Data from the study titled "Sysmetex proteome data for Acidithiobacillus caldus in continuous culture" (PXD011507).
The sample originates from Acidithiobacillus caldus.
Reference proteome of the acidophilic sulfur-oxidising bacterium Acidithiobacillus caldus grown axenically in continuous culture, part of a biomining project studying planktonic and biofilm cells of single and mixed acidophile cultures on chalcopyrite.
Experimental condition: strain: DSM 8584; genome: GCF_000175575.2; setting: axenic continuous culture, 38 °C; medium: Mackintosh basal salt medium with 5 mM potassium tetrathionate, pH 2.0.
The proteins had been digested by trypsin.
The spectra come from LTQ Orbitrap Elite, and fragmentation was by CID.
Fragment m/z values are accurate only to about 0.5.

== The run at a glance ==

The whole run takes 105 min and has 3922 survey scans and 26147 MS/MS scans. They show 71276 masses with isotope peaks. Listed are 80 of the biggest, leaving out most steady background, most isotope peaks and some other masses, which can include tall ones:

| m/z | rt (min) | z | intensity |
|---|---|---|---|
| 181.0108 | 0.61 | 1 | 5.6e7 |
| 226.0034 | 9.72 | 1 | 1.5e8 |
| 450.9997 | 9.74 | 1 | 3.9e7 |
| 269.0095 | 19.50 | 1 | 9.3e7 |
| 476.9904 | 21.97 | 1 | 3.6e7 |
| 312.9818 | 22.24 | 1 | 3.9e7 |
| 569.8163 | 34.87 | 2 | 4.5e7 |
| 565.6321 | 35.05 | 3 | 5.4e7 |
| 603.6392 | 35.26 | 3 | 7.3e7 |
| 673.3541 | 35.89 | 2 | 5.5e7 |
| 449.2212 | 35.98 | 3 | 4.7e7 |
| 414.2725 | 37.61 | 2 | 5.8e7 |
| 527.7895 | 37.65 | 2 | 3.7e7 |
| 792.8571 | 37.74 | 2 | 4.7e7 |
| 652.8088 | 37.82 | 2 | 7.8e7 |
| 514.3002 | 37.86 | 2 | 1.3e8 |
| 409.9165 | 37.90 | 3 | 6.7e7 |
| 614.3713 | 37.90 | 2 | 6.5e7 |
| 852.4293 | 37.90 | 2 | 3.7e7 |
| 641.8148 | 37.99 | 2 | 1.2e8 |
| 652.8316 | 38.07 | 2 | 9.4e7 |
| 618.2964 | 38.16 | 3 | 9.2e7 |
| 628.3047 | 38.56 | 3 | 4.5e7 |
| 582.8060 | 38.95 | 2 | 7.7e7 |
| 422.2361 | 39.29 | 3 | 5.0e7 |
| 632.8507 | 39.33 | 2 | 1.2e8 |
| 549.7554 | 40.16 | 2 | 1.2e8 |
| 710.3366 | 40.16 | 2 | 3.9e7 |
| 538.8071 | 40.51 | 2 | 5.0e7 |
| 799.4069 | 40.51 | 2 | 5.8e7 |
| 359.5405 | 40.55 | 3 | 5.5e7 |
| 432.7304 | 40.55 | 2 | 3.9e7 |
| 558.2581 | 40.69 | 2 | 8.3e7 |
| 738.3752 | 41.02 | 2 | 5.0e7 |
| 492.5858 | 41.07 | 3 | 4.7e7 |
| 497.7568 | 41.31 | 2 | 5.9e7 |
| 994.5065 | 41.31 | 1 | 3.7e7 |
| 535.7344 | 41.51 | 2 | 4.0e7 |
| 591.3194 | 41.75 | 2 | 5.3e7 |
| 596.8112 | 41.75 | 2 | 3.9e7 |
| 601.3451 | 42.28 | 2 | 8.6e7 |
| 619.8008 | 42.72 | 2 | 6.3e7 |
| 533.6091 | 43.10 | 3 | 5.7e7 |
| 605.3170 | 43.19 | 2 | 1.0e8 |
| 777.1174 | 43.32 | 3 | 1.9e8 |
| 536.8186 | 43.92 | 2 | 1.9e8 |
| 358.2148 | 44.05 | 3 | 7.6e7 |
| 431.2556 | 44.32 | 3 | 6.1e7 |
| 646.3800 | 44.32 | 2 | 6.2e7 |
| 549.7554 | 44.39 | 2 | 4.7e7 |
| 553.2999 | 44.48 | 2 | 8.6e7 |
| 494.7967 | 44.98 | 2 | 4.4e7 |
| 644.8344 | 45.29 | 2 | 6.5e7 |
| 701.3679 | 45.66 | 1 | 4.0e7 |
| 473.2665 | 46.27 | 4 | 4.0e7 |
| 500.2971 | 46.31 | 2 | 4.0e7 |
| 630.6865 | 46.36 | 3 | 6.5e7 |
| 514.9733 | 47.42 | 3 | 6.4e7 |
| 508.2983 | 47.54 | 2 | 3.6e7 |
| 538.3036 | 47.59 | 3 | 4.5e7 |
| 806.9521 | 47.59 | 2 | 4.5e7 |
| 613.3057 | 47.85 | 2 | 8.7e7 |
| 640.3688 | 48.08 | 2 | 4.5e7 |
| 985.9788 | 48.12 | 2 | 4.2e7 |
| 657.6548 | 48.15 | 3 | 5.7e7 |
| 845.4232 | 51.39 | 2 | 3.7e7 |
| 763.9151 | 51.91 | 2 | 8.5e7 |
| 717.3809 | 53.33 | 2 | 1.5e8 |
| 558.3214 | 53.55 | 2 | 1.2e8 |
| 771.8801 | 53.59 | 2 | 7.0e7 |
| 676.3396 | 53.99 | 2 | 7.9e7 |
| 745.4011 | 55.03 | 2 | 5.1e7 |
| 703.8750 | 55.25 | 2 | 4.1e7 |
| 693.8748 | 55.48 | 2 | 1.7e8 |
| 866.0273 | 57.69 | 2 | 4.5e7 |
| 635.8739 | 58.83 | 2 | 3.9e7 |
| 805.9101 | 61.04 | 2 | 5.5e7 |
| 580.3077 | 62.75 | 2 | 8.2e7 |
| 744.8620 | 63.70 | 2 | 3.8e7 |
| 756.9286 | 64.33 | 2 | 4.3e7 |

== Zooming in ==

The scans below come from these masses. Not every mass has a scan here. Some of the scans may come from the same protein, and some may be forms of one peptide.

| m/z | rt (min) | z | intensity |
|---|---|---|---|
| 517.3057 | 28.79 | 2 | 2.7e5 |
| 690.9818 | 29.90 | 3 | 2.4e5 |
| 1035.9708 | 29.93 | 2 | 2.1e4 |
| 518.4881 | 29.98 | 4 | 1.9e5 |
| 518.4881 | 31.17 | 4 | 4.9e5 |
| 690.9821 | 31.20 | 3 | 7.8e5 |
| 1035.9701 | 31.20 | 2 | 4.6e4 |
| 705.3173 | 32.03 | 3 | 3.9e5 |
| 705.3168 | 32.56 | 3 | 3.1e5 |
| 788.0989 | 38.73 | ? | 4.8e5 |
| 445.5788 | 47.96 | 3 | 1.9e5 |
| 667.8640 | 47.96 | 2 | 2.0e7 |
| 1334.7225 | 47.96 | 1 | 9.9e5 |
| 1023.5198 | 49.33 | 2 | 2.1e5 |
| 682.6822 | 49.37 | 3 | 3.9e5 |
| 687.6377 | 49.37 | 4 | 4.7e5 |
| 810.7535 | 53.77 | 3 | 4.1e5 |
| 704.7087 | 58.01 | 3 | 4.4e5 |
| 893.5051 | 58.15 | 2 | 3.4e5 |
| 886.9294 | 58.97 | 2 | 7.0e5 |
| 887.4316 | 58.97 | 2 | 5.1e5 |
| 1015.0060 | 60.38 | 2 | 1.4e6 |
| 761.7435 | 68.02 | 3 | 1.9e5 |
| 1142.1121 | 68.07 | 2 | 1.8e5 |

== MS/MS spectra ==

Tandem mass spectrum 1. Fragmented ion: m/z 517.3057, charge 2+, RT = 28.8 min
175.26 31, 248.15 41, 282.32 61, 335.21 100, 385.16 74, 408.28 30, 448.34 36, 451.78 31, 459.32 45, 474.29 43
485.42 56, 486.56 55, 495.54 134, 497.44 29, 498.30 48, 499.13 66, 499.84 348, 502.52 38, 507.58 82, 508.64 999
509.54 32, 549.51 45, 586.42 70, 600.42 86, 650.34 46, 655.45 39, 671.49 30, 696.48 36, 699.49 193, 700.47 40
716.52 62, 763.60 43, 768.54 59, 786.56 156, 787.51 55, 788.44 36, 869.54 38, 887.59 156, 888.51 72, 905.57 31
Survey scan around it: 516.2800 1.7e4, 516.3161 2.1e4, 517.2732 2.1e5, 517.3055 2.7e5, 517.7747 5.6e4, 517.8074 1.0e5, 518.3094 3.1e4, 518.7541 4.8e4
Match: NRTLTLSTK (confident)
Assigned peaks: {"y2": 248.15, "y3": 335.21, "y4": 448.34, "b4": 485.42, "precursor-H2O++": 508.64, "y5": 549.51, "b5": 586.42, "a6": 671.49, "b6": 699.49, "b6 isotope": 700.47, "y7": 763.60, "b7-H2O": 768.54, "b7": 786.56, "b7 isotope": 787.51, "b8-H2O": 869.54, "b8": 887.59, "b8 isotope": 888.51}

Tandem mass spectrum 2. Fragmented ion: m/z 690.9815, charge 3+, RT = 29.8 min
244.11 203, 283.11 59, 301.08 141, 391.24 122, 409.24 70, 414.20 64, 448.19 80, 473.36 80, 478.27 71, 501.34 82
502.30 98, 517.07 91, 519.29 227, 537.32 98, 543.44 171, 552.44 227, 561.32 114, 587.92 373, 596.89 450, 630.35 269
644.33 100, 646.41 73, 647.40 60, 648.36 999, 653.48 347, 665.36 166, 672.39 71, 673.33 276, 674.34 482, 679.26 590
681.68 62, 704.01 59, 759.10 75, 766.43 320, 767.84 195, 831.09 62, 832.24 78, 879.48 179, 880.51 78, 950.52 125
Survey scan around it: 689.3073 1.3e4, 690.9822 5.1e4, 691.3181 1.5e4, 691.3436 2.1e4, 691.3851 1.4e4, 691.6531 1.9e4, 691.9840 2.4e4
Match: ESGHGGGHEDSAALTQQYAR (probable)
Assigned peaks: {"y3-H2O": 391.24, "y3": 409.24, "b10-H2O++": 473.36, "y4-H2O": 519.29, "y4": 537.32, "b12-H2O++": 552.44, "b12++": 561.32, "b13-H2O++": 587.92, "b13++": 596.89, "b14-H2O++": 644.33, "y19+++ or y5-NH3": 648.36, "b14++": 653.48, "y5": 665.36, "b15++": 704.01, "y6": 766.43, "b16++": 767.84, "y16++": 831.09, "y7": 879.48, "y7 isotope": 880.51, "y8": 950.52}

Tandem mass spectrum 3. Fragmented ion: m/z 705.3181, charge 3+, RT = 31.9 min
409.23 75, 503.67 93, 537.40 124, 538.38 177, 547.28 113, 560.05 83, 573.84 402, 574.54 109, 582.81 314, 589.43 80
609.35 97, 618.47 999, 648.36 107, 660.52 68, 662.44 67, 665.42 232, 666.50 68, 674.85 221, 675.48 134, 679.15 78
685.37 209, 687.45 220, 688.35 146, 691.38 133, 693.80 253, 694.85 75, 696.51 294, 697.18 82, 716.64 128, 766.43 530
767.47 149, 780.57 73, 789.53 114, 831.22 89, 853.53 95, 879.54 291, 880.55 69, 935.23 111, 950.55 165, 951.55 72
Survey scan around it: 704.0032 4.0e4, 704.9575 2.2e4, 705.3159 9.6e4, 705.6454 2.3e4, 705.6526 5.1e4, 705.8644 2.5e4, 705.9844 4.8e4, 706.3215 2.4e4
Relative to scan 2, the neutral mass is about 43.01 Da heavier. Recurring here: that scan's y3, y4, y5, y6, y7, y8 and y16++. Moved by the same mass, divided by the ion's charge: scan 2's b12++ to 582.81, b13++ to 618.47, b14++ to 674.85, b16++ to 789.53.
Match: [+43.0058]-ESGHGGGHEDSAALTQQYAR (likely)
Assigned peaks: {"y3": 409.23, "b10++": 503.67, "y4": 537.40, "b11-H2O++": 538.38, "b11++": 547.28, "b12-H2O++": 573.84, "b12++": 582.81, "b13-H2O++": 609.35, "b13++": 618.47, "y5-NH3 or y19+++": 648.36, "y5": 665.42, "y5 isotope": 666.50, "b14++": 674.85, "y6": 766.43, "y6 isotope": 767.47, "b16-H2O++": 780.57, "b16++": 789.53, "y16++": 831.22, "b17++": 853.53, "y7": 879.54, "y7 isotope": 880.55, "b18++": 935.23, "y8": 950.55, "y8 isotope": 951.55}

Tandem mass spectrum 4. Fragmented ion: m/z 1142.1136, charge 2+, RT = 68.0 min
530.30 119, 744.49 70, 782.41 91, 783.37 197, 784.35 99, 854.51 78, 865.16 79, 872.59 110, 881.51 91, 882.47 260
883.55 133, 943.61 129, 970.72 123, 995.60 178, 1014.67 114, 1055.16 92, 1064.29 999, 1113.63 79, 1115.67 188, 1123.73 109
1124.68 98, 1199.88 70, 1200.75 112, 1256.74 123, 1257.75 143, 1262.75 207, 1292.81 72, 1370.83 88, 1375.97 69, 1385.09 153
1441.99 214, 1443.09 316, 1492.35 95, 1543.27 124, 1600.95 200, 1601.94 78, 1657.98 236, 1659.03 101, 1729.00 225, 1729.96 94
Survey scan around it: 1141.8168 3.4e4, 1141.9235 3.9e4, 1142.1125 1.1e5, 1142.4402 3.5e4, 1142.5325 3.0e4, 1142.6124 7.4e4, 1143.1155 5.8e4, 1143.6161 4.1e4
Match: GVPDSVAGPQLFTAAQTLGIGQR (confident)
Assigned peaks: {"y5": 530.30, "y7": 744.49, "y8-H2O": 854.51, "y17++": 865.16, "y8": 872.59, "y9": 943.61, "y10": 1014.67, "y21-H2O++": 1055.16, "y21++": 1064.29, "y22++": 1113.63, "y11": 1115.67, "y12": 1262.75, "y13": 1375.97, "y15": 1600.95, "y15 isotope": 1601.94, "y16": 1657.98, "y16 isotope": 1659.03, "y17": 1729.00, "y17 isotope": 1729.96}

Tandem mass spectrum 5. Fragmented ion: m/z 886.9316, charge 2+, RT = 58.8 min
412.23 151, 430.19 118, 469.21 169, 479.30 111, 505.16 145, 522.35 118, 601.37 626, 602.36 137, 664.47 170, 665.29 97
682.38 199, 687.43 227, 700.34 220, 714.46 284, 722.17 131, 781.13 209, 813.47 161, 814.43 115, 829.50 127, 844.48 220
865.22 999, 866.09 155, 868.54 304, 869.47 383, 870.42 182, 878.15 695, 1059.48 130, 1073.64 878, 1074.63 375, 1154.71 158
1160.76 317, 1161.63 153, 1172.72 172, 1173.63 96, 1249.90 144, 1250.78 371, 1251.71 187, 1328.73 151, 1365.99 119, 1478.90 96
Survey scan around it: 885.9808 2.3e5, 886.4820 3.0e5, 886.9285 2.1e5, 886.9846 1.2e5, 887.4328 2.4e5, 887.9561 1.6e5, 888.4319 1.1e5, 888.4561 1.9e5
Match: AGSDGGPASPFDLPSLER (probable)
Assigned peaks: {"y5": 601.37, "y5 isotope": 602.36, "b9-H2O": 682.38, "b9": 700.34, "y6": 714.46, "y14++": 722.17, "y7": 829.50, "precursor-H2O++": 878.15, "b12": 1059.48, "y9": 1073.64, "y9 isotope": 1074.63, "y10": 1160.76, "y10 isotope": 1161.63, "y12": 1328.73}

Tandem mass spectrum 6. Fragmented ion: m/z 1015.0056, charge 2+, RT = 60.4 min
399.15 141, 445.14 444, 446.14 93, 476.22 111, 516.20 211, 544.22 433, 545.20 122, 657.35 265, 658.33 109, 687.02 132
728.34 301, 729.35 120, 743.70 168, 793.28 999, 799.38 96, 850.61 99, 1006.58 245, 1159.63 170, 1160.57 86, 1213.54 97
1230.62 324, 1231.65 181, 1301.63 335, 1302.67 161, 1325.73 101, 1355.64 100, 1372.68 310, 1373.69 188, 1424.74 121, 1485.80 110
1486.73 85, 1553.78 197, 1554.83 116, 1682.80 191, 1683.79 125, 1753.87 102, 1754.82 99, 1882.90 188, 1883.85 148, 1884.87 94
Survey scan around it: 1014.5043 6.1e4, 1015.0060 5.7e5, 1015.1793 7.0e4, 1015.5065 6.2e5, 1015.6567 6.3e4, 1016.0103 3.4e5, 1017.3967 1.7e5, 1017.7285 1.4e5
Match: [-17.0265]-QFADVLAAANANRVEEAEK (confident)
Assigned peaks: {"b4": 445.14, "b4 isotope": 446.14, "y4": 476.22, "a5": 516.20, "b5": 544.22, "b5 isotope": 545.20, "b6": 657.35, "b6 isotope": 658.33, "y13++": 687.02, "b7": 728.34, "b7 isotope": 729.35, "y14++": 743.70, "y15++": 793.28, "b8": 799.38, "y16++": 850.61, "y10": 1159.63, "y10 isotope": 1160.57, "y11-NH3": 1213.54, "y11": 1230.62, "y11 isotope": 1231.65, "y12": 1301.63, "y12 isotope": 1302.67, "b13": 1325.73, "y13-NH3": 1355.64, "y13": 1372.68, "y13 isotope": 1373.69, "b14": 1424.74, "y14": 1485.80, "y14 isotope": 1486.73, "b15": 1553.78, "b15 isotope": 1554.83, "b16": 1682.80, "b16 isotope": 1683.79, "b17": 1753.87, "b17 isotope": 1754.82, "b18": 1882.90, "b18 isotope": 1883.85}

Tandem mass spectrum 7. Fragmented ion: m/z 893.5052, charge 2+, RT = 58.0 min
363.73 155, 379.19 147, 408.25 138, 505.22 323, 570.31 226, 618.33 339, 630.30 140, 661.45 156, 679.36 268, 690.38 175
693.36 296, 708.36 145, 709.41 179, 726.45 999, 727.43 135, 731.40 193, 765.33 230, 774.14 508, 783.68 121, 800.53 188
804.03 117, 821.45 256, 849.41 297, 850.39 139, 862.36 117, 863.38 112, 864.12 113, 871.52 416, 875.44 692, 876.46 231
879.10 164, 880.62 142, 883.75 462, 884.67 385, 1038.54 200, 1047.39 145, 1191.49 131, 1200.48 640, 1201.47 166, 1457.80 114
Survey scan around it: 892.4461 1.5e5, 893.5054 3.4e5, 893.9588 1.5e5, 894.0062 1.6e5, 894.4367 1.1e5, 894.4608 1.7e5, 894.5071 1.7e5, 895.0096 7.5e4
Match: [-17.0265]-QQPPALILTDQRLPGR (probable)
Assigned peaks: {"b5": 505.22, "b6": 618.33, "y6-H2O": 708.36, "y6-NH3": 709.41, "y6": 726.45, "y6 isotope": 727.43, "b7": 731.40, "y14++": 774.14, "y9-NH3": 1038.54, "b13": 1457.80}

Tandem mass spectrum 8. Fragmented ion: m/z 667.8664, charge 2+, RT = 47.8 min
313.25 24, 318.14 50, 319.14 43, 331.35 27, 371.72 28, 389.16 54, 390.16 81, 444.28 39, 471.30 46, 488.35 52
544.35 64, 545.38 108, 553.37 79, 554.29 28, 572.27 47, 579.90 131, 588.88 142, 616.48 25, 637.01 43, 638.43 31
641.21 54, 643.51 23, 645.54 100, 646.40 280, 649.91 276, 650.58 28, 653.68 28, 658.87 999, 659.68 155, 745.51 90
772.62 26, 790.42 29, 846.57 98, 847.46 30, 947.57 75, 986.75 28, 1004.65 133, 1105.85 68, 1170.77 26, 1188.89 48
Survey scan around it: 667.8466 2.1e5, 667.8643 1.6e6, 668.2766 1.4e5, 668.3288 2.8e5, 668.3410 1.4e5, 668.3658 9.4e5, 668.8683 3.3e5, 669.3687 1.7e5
Match: SAATGTTSLGDLIK (confident)
Assigned peaks: {"b4-H2O": 313.25, "b4": 331.35, "y4": 488.35, "y5": 545.38, "y11++": 553.37, "b7-H2O": 572.27, "y12-H2O++": 579.90, "y12++": 588.88, "precursor-H2O++": 658.87, "y7": 745.51, "b9": 790.42, "y8": 846.57, "b10": 847.46, "y9": 947.57, "y10-H2O": 986.75, "y10": 1004.65, "b13-H2O": 1170.77}

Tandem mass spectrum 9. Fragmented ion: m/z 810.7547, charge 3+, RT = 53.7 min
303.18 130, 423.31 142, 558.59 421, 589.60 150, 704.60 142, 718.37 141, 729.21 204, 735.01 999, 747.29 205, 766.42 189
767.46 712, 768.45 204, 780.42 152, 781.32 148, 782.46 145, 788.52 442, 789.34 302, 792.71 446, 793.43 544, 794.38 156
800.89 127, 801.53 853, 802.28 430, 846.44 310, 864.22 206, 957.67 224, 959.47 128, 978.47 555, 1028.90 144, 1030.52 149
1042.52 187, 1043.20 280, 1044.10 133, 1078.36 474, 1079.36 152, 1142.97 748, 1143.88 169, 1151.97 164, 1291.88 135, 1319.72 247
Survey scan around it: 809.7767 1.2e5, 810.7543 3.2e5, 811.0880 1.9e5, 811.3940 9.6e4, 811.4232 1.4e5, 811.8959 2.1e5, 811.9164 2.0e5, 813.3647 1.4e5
Match: LDRQFADVLAAANANRVEEAEK (probable)
Assigned peaks: {"y5++": 303.18, "b14++": 729.21, "y20+++": 735.01, "y15++": 792.71, "b7": 846.44, "b16++": 864.22, "y18++": 959.47, "b18++": 978.47, "a9": 1030.52, "b19++": 1042.52, "b20++": 1078.36, "b21++": 1142.97}

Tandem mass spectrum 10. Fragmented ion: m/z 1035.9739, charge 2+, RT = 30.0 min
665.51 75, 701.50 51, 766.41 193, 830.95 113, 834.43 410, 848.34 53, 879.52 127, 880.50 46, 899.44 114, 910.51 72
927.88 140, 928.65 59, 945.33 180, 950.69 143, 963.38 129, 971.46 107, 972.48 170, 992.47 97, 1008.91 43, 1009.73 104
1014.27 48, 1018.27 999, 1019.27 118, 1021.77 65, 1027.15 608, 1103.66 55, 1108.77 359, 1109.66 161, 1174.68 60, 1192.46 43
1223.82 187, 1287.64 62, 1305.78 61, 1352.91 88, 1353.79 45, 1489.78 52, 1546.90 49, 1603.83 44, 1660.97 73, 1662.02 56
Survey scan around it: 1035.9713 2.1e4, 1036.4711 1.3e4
Same neutral mass as scan 2, at another charge and at about the same time. The peaks in common include that scan's y5, y6, y7, y8 and y16++.
Match: ESGHGGGHEDSAALTQQYAR (confident)
Assigned peaks: {"y5": 665.51, "b8-H2O": 701.50, "y6": 766.41, "y16++": 830.95, "b9": 848.34, "y7": 879.52, "y7 isotope": 880.50, "y17++": 899.44, "b10-H2O": 945.33, "y8": 950.69, "b10": 963.38, "y19++": 971.46, "y9": 1021.77, "precursor-H2O++": 1027.15, "b12-H2O": 1103.66, "y10": 1108.77, "y10 isotope": 1109.66, "b13-H2O": 1174.68, "b13": 1192.46, "y11": 1223.82, "b14-H2O": 1287.64, "b14": 1305.78, "y12": 1352.91, "y12 isotope": 1353.79, "y13": 1489.78, "y14": 1546.90, "y15": 1603.83, "y16": 1660.97, "y16 isotope": 1662.02}

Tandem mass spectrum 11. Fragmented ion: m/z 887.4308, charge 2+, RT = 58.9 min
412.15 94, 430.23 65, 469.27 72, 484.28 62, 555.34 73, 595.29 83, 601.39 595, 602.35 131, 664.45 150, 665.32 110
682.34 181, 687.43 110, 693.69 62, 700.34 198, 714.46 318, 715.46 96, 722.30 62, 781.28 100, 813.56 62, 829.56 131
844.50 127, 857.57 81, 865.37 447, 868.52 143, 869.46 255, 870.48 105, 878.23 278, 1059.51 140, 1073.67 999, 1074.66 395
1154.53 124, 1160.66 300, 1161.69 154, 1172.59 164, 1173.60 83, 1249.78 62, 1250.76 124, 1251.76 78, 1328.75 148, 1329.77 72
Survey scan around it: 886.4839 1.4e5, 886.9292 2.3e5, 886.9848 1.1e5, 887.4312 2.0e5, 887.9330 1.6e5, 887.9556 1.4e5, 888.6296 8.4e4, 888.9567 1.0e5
Match: AGSDGGPASPFDLPSLER selected as M+1 (probable)
Assigned peaks: {"b8-H2O": 595.29, "y5": 601.39, "y5 isotope": 602.35, "b9-H2O": 682.34, "y13++": 693.69, "b9": 700.34, "y6": 714.46, "y6 isotope": 715.46, "y7": 829.56, "precursor-H2O++": 878.23, "b12": 1059.51, "y9": 1073.67, "y9 isotope": 1074.66, "b13-H2O": 1154.53, "y10": 1160.66, "y10 isotope": 1161.69, "b13": 1172.59, "b13 isotope": 1173.60, "y12": 1328.75, "y12 isotope": 1329.77}

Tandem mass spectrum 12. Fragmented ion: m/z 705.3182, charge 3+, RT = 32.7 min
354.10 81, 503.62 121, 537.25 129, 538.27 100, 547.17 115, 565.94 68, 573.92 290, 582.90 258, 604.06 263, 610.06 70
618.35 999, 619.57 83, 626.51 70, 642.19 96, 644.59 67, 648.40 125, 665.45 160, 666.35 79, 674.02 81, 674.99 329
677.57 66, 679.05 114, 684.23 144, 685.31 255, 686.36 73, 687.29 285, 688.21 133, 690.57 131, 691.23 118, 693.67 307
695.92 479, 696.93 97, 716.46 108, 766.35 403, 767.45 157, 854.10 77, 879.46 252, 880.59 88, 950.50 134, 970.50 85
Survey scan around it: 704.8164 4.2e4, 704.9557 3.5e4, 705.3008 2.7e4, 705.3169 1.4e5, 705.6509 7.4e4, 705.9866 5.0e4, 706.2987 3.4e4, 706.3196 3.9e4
Match: [+43.0058]-ESGHGGGHEDSAALTQQYAR (unlikely)
Assigned peaks: {"b10++": 503.62, "y4": 537.25, "b11++": 547.17, "b12-H2O++": 573.92, "b12++": 582.90, "b13++": 618.35, "y5": 665.45, "y5 isotope": 666.35, "b14++": 674.99, "b15-H2O++": 716.46, "y6": 766.35, "y6 isotope": 767.45, "y7": 879.46, "y7 isotope": 880.59, "y8": 950.50, "b19++": 970.50}

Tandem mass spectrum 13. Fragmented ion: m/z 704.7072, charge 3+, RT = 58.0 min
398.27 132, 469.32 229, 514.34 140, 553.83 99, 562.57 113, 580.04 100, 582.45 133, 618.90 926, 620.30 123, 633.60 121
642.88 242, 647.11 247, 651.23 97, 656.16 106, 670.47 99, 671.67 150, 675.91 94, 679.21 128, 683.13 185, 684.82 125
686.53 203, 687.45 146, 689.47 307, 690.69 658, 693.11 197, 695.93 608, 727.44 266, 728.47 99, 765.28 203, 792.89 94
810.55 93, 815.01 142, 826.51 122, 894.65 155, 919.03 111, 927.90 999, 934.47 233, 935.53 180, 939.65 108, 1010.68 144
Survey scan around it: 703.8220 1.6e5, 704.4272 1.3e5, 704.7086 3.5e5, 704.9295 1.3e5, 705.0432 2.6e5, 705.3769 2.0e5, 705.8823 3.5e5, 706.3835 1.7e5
Match: no reliable match

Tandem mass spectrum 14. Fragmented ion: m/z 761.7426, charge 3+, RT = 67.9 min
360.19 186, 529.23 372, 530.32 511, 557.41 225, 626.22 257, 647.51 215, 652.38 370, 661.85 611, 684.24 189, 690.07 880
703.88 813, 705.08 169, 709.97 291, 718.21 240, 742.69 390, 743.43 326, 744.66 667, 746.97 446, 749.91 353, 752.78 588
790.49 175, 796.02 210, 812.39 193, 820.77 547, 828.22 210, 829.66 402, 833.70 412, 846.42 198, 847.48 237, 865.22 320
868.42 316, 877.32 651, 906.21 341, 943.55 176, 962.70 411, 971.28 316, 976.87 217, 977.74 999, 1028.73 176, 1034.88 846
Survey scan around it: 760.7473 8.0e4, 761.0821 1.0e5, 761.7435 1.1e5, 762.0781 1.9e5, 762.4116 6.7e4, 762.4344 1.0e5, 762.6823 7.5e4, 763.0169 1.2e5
The same neutral mass as scan 4, at another charge and at about the same time. Shared peaks include that scan's y5, y7, y9 and y17++.
Match: GVPDSVAGPQLFTAAQTLGIGQR (probable)
Assigned peaks: {"y3": 360.19, "y5": 530.32, "b14-H2O++": 661.85, "y7": 744.66, "y14++": 752.78, "y16++": 829.66, "y17++": 865.22, "b18++": 877.32, "b19++": 906.21, "y9": 943.55, "b20++": 962.70}

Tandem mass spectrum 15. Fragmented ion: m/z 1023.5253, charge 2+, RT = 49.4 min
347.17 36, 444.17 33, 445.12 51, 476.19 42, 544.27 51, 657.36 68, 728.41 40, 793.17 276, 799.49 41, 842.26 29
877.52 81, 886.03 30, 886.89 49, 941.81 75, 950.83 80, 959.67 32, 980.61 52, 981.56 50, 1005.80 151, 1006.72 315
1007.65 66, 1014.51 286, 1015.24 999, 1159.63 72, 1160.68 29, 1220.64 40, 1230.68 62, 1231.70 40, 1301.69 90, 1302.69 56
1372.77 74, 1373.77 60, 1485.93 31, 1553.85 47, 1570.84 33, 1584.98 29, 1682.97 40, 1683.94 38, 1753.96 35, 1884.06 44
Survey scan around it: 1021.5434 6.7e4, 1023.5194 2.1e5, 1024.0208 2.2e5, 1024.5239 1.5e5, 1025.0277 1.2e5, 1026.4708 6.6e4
Compared with scan 6, the neutral mass is about 17.04 Da heavier. The peaks in common include scan 6's y4, y10, y11, y12, y13, y14 and y15++. Shifted by that mass: that scan's b15 to 1570.84.
Match: QFADVLAAANANRVEEAEK (confident)
Assigned peaks: {"b4-H2O": 444.17, "b4-NH3": 445.12, "y4": 476.19, "b5-NH3": 544.27, "b6-NH3": 657.36, "b7-NH3": 728.41, "y15++": 793.17, "b8-NH3": 799.49, "y18-H2O++ or b18++": 950.83, "y18++": 959.67, "precursor-H2O++": 1014.51, "y10": 1159.63, "y10 isotope": 1160.68, "y11": 1230.68, "y11 isotope": 1231.70, "y12": 1301.69, "y12 isotope": 1302.69, "y13": 1372.77, "y13 isotope": 1373.77, "y14": 1485.93, "b15-NH3": 1553.85, "b15": 1570.84, "y15": 1584.98}

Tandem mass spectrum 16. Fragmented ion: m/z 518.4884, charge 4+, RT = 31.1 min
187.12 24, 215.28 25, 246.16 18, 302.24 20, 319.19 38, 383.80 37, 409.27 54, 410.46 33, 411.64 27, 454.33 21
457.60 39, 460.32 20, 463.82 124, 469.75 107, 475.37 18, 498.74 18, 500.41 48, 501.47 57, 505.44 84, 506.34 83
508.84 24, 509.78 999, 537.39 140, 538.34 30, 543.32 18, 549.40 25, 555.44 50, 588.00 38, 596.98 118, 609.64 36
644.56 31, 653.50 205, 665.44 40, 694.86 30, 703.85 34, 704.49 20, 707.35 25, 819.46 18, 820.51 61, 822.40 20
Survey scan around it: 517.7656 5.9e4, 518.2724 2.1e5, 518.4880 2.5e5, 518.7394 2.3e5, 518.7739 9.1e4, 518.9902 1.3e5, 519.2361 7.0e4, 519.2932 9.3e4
The same neutral mass as scan 2, in a different charge state. Shared peaks include that scan's b13++, b14++, b15++, y3, y4 and y5.
Match: ESGHGGGHEDSAALTQQYAR (probable)
Assigned peaks: {"y6++": 383.80, "y3": 409.27, "b15-H2O+++": 463.82, "b15+++": 469.75, "y4": 537.39, "y4 isotope": 538.34, "b13++": 596.98, "b14++": 653.50, "y5": 665.44, "b15++": 703.85}

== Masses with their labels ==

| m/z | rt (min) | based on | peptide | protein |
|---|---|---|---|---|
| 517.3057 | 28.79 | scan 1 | NRTLTLSTK | 30S ribosomal protein S1 (A0A1E7YN56) |
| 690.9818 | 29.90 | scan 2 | ESGHGGGHEDSAALTQQYAR | 30S ribosomal protein S1 (A0A1E7YN56) |
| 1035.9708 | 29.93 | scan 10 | ESGHGGGHEDSAALTQQYAR | 30S ribosomal protein S1 (A0A1E7YN56) |
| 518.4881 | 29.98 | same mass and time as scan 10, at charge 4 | ESGHGGGHEDSAALTQQYAR | 30S ribosomal protein S1 (A0A1E7YN56) |
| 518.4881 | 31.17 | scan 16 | ESGHGGGHEDSAALTQQYAR | 30S ribosomal protein S1 (A0A1E7YN56) |
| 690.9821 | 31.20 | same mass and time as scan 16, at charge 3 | ESGHGGGHEDSAALTQQYAR | 30S ribosomal protein S1 (A0A1E7YN56) |
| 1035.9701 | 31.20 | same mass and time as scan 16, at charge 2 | ESGHGGGHEDSAALTQQYAR | 30S ribosomal protein S1 (A0A1E7YN56) |
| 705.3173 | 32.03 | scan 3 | [+43.0058]-ESGHGGGHEDSAALTQQYAR (uncertain) | 30S ribosomal protein S1 (A0A1E7YN56), if the peptide is right |
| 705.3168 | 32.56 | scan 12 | [+43.0058]-ESGHGGGHEDSAALTQQYAR (only a guess) | 30S ribosomal protein S1 (A0A1E7YN56), if the peptide is right |
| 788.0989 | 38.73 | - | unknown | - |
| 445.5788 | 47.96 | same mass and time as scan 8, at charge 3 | SAATGTTSLGDLIK | 30S ribosomal protein S1 (A0A1E7YN56) |
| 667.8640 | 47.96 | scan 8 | SAATGTTSLGDLIK | 30S ribosomal protein S1 (A0A1E7YN56) |
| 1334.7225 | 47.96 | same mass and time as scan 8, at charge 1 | SAATGTTSLGDLIK | 30S ribosomal protein S1 (A0A1E7YN56) |
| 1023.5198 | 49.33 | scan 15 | QFADVLAAANANRVEEAEK | Cation-binding protein (A0A1E7YKK3) |
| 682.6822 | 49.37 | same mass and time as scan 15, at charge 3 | QFADVLAAANANRVEEAEK | Cation-binding protein (A0A1E7YKK3) |
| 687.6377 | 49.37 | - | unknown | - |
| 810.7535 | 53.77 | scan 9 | LDRQFADVLAAANANRVEEAEK | Cation-binding protein (A0A1E7YKK3) |
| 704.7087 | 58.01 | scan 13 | unknown | - |
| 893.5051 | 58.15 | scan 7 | [-17.0265]-QQPPALILTDQRLPGR | Sigma-54-dependent Fis family transcriptional regulator (A0A1E7YLW3) |
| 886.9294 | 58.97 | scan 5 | AGSDGGPASPFDLPSLER | Sigma-54-dependent Fis family transcriptional regulator (A0A1E7YLW3) |
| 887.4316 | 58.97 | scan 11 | AGSDGGPASPFDLPSLER selected as M+1 | Sigma-54-dependent Fis family transcriptional regulator (A0A1E7YLW3) |
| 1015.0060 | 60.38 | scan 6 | [-17.0265]-QFADVLAAANANRVEEAEK | Cation-binding protein (A0A1E7YKK3) |
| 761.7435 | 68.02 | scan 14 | GVPDSVAGPQLFTAAQTLGIGQR | Cation-binding protein (A0A1E7YKK3) |
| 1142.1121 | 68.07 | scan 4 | GVPDSVAGPQLFTAAQTLGIGQR | Cation-binding protein (A0A1E7YKK3) |

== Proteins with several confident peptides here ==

- Scans 1, 2, 8, 10 and 16: 3 peptides of 30S ribosomal protein S1 (BAE27_06585, A0A1E7YN56). These scans cover residues 515-523 and 529-562 of its 573 residues. Scans 3 and 12 may belong here too.
- Scans 4, 6, 9, 14 and 15: 3 peptides of Cation-binding protein (BAE27_11685, A0A1E7YKK3). These scans cover residues 20-42 and 103-124 of its 248 residues.
- Scans 5, 7 and 11: 2 peptides of Sigma-54-dependent Fis family transcriptional regulator (BAE27_09535, A0A1E7YLW3). These scans cover residues 44-59 and 387-404 of its 455 residues.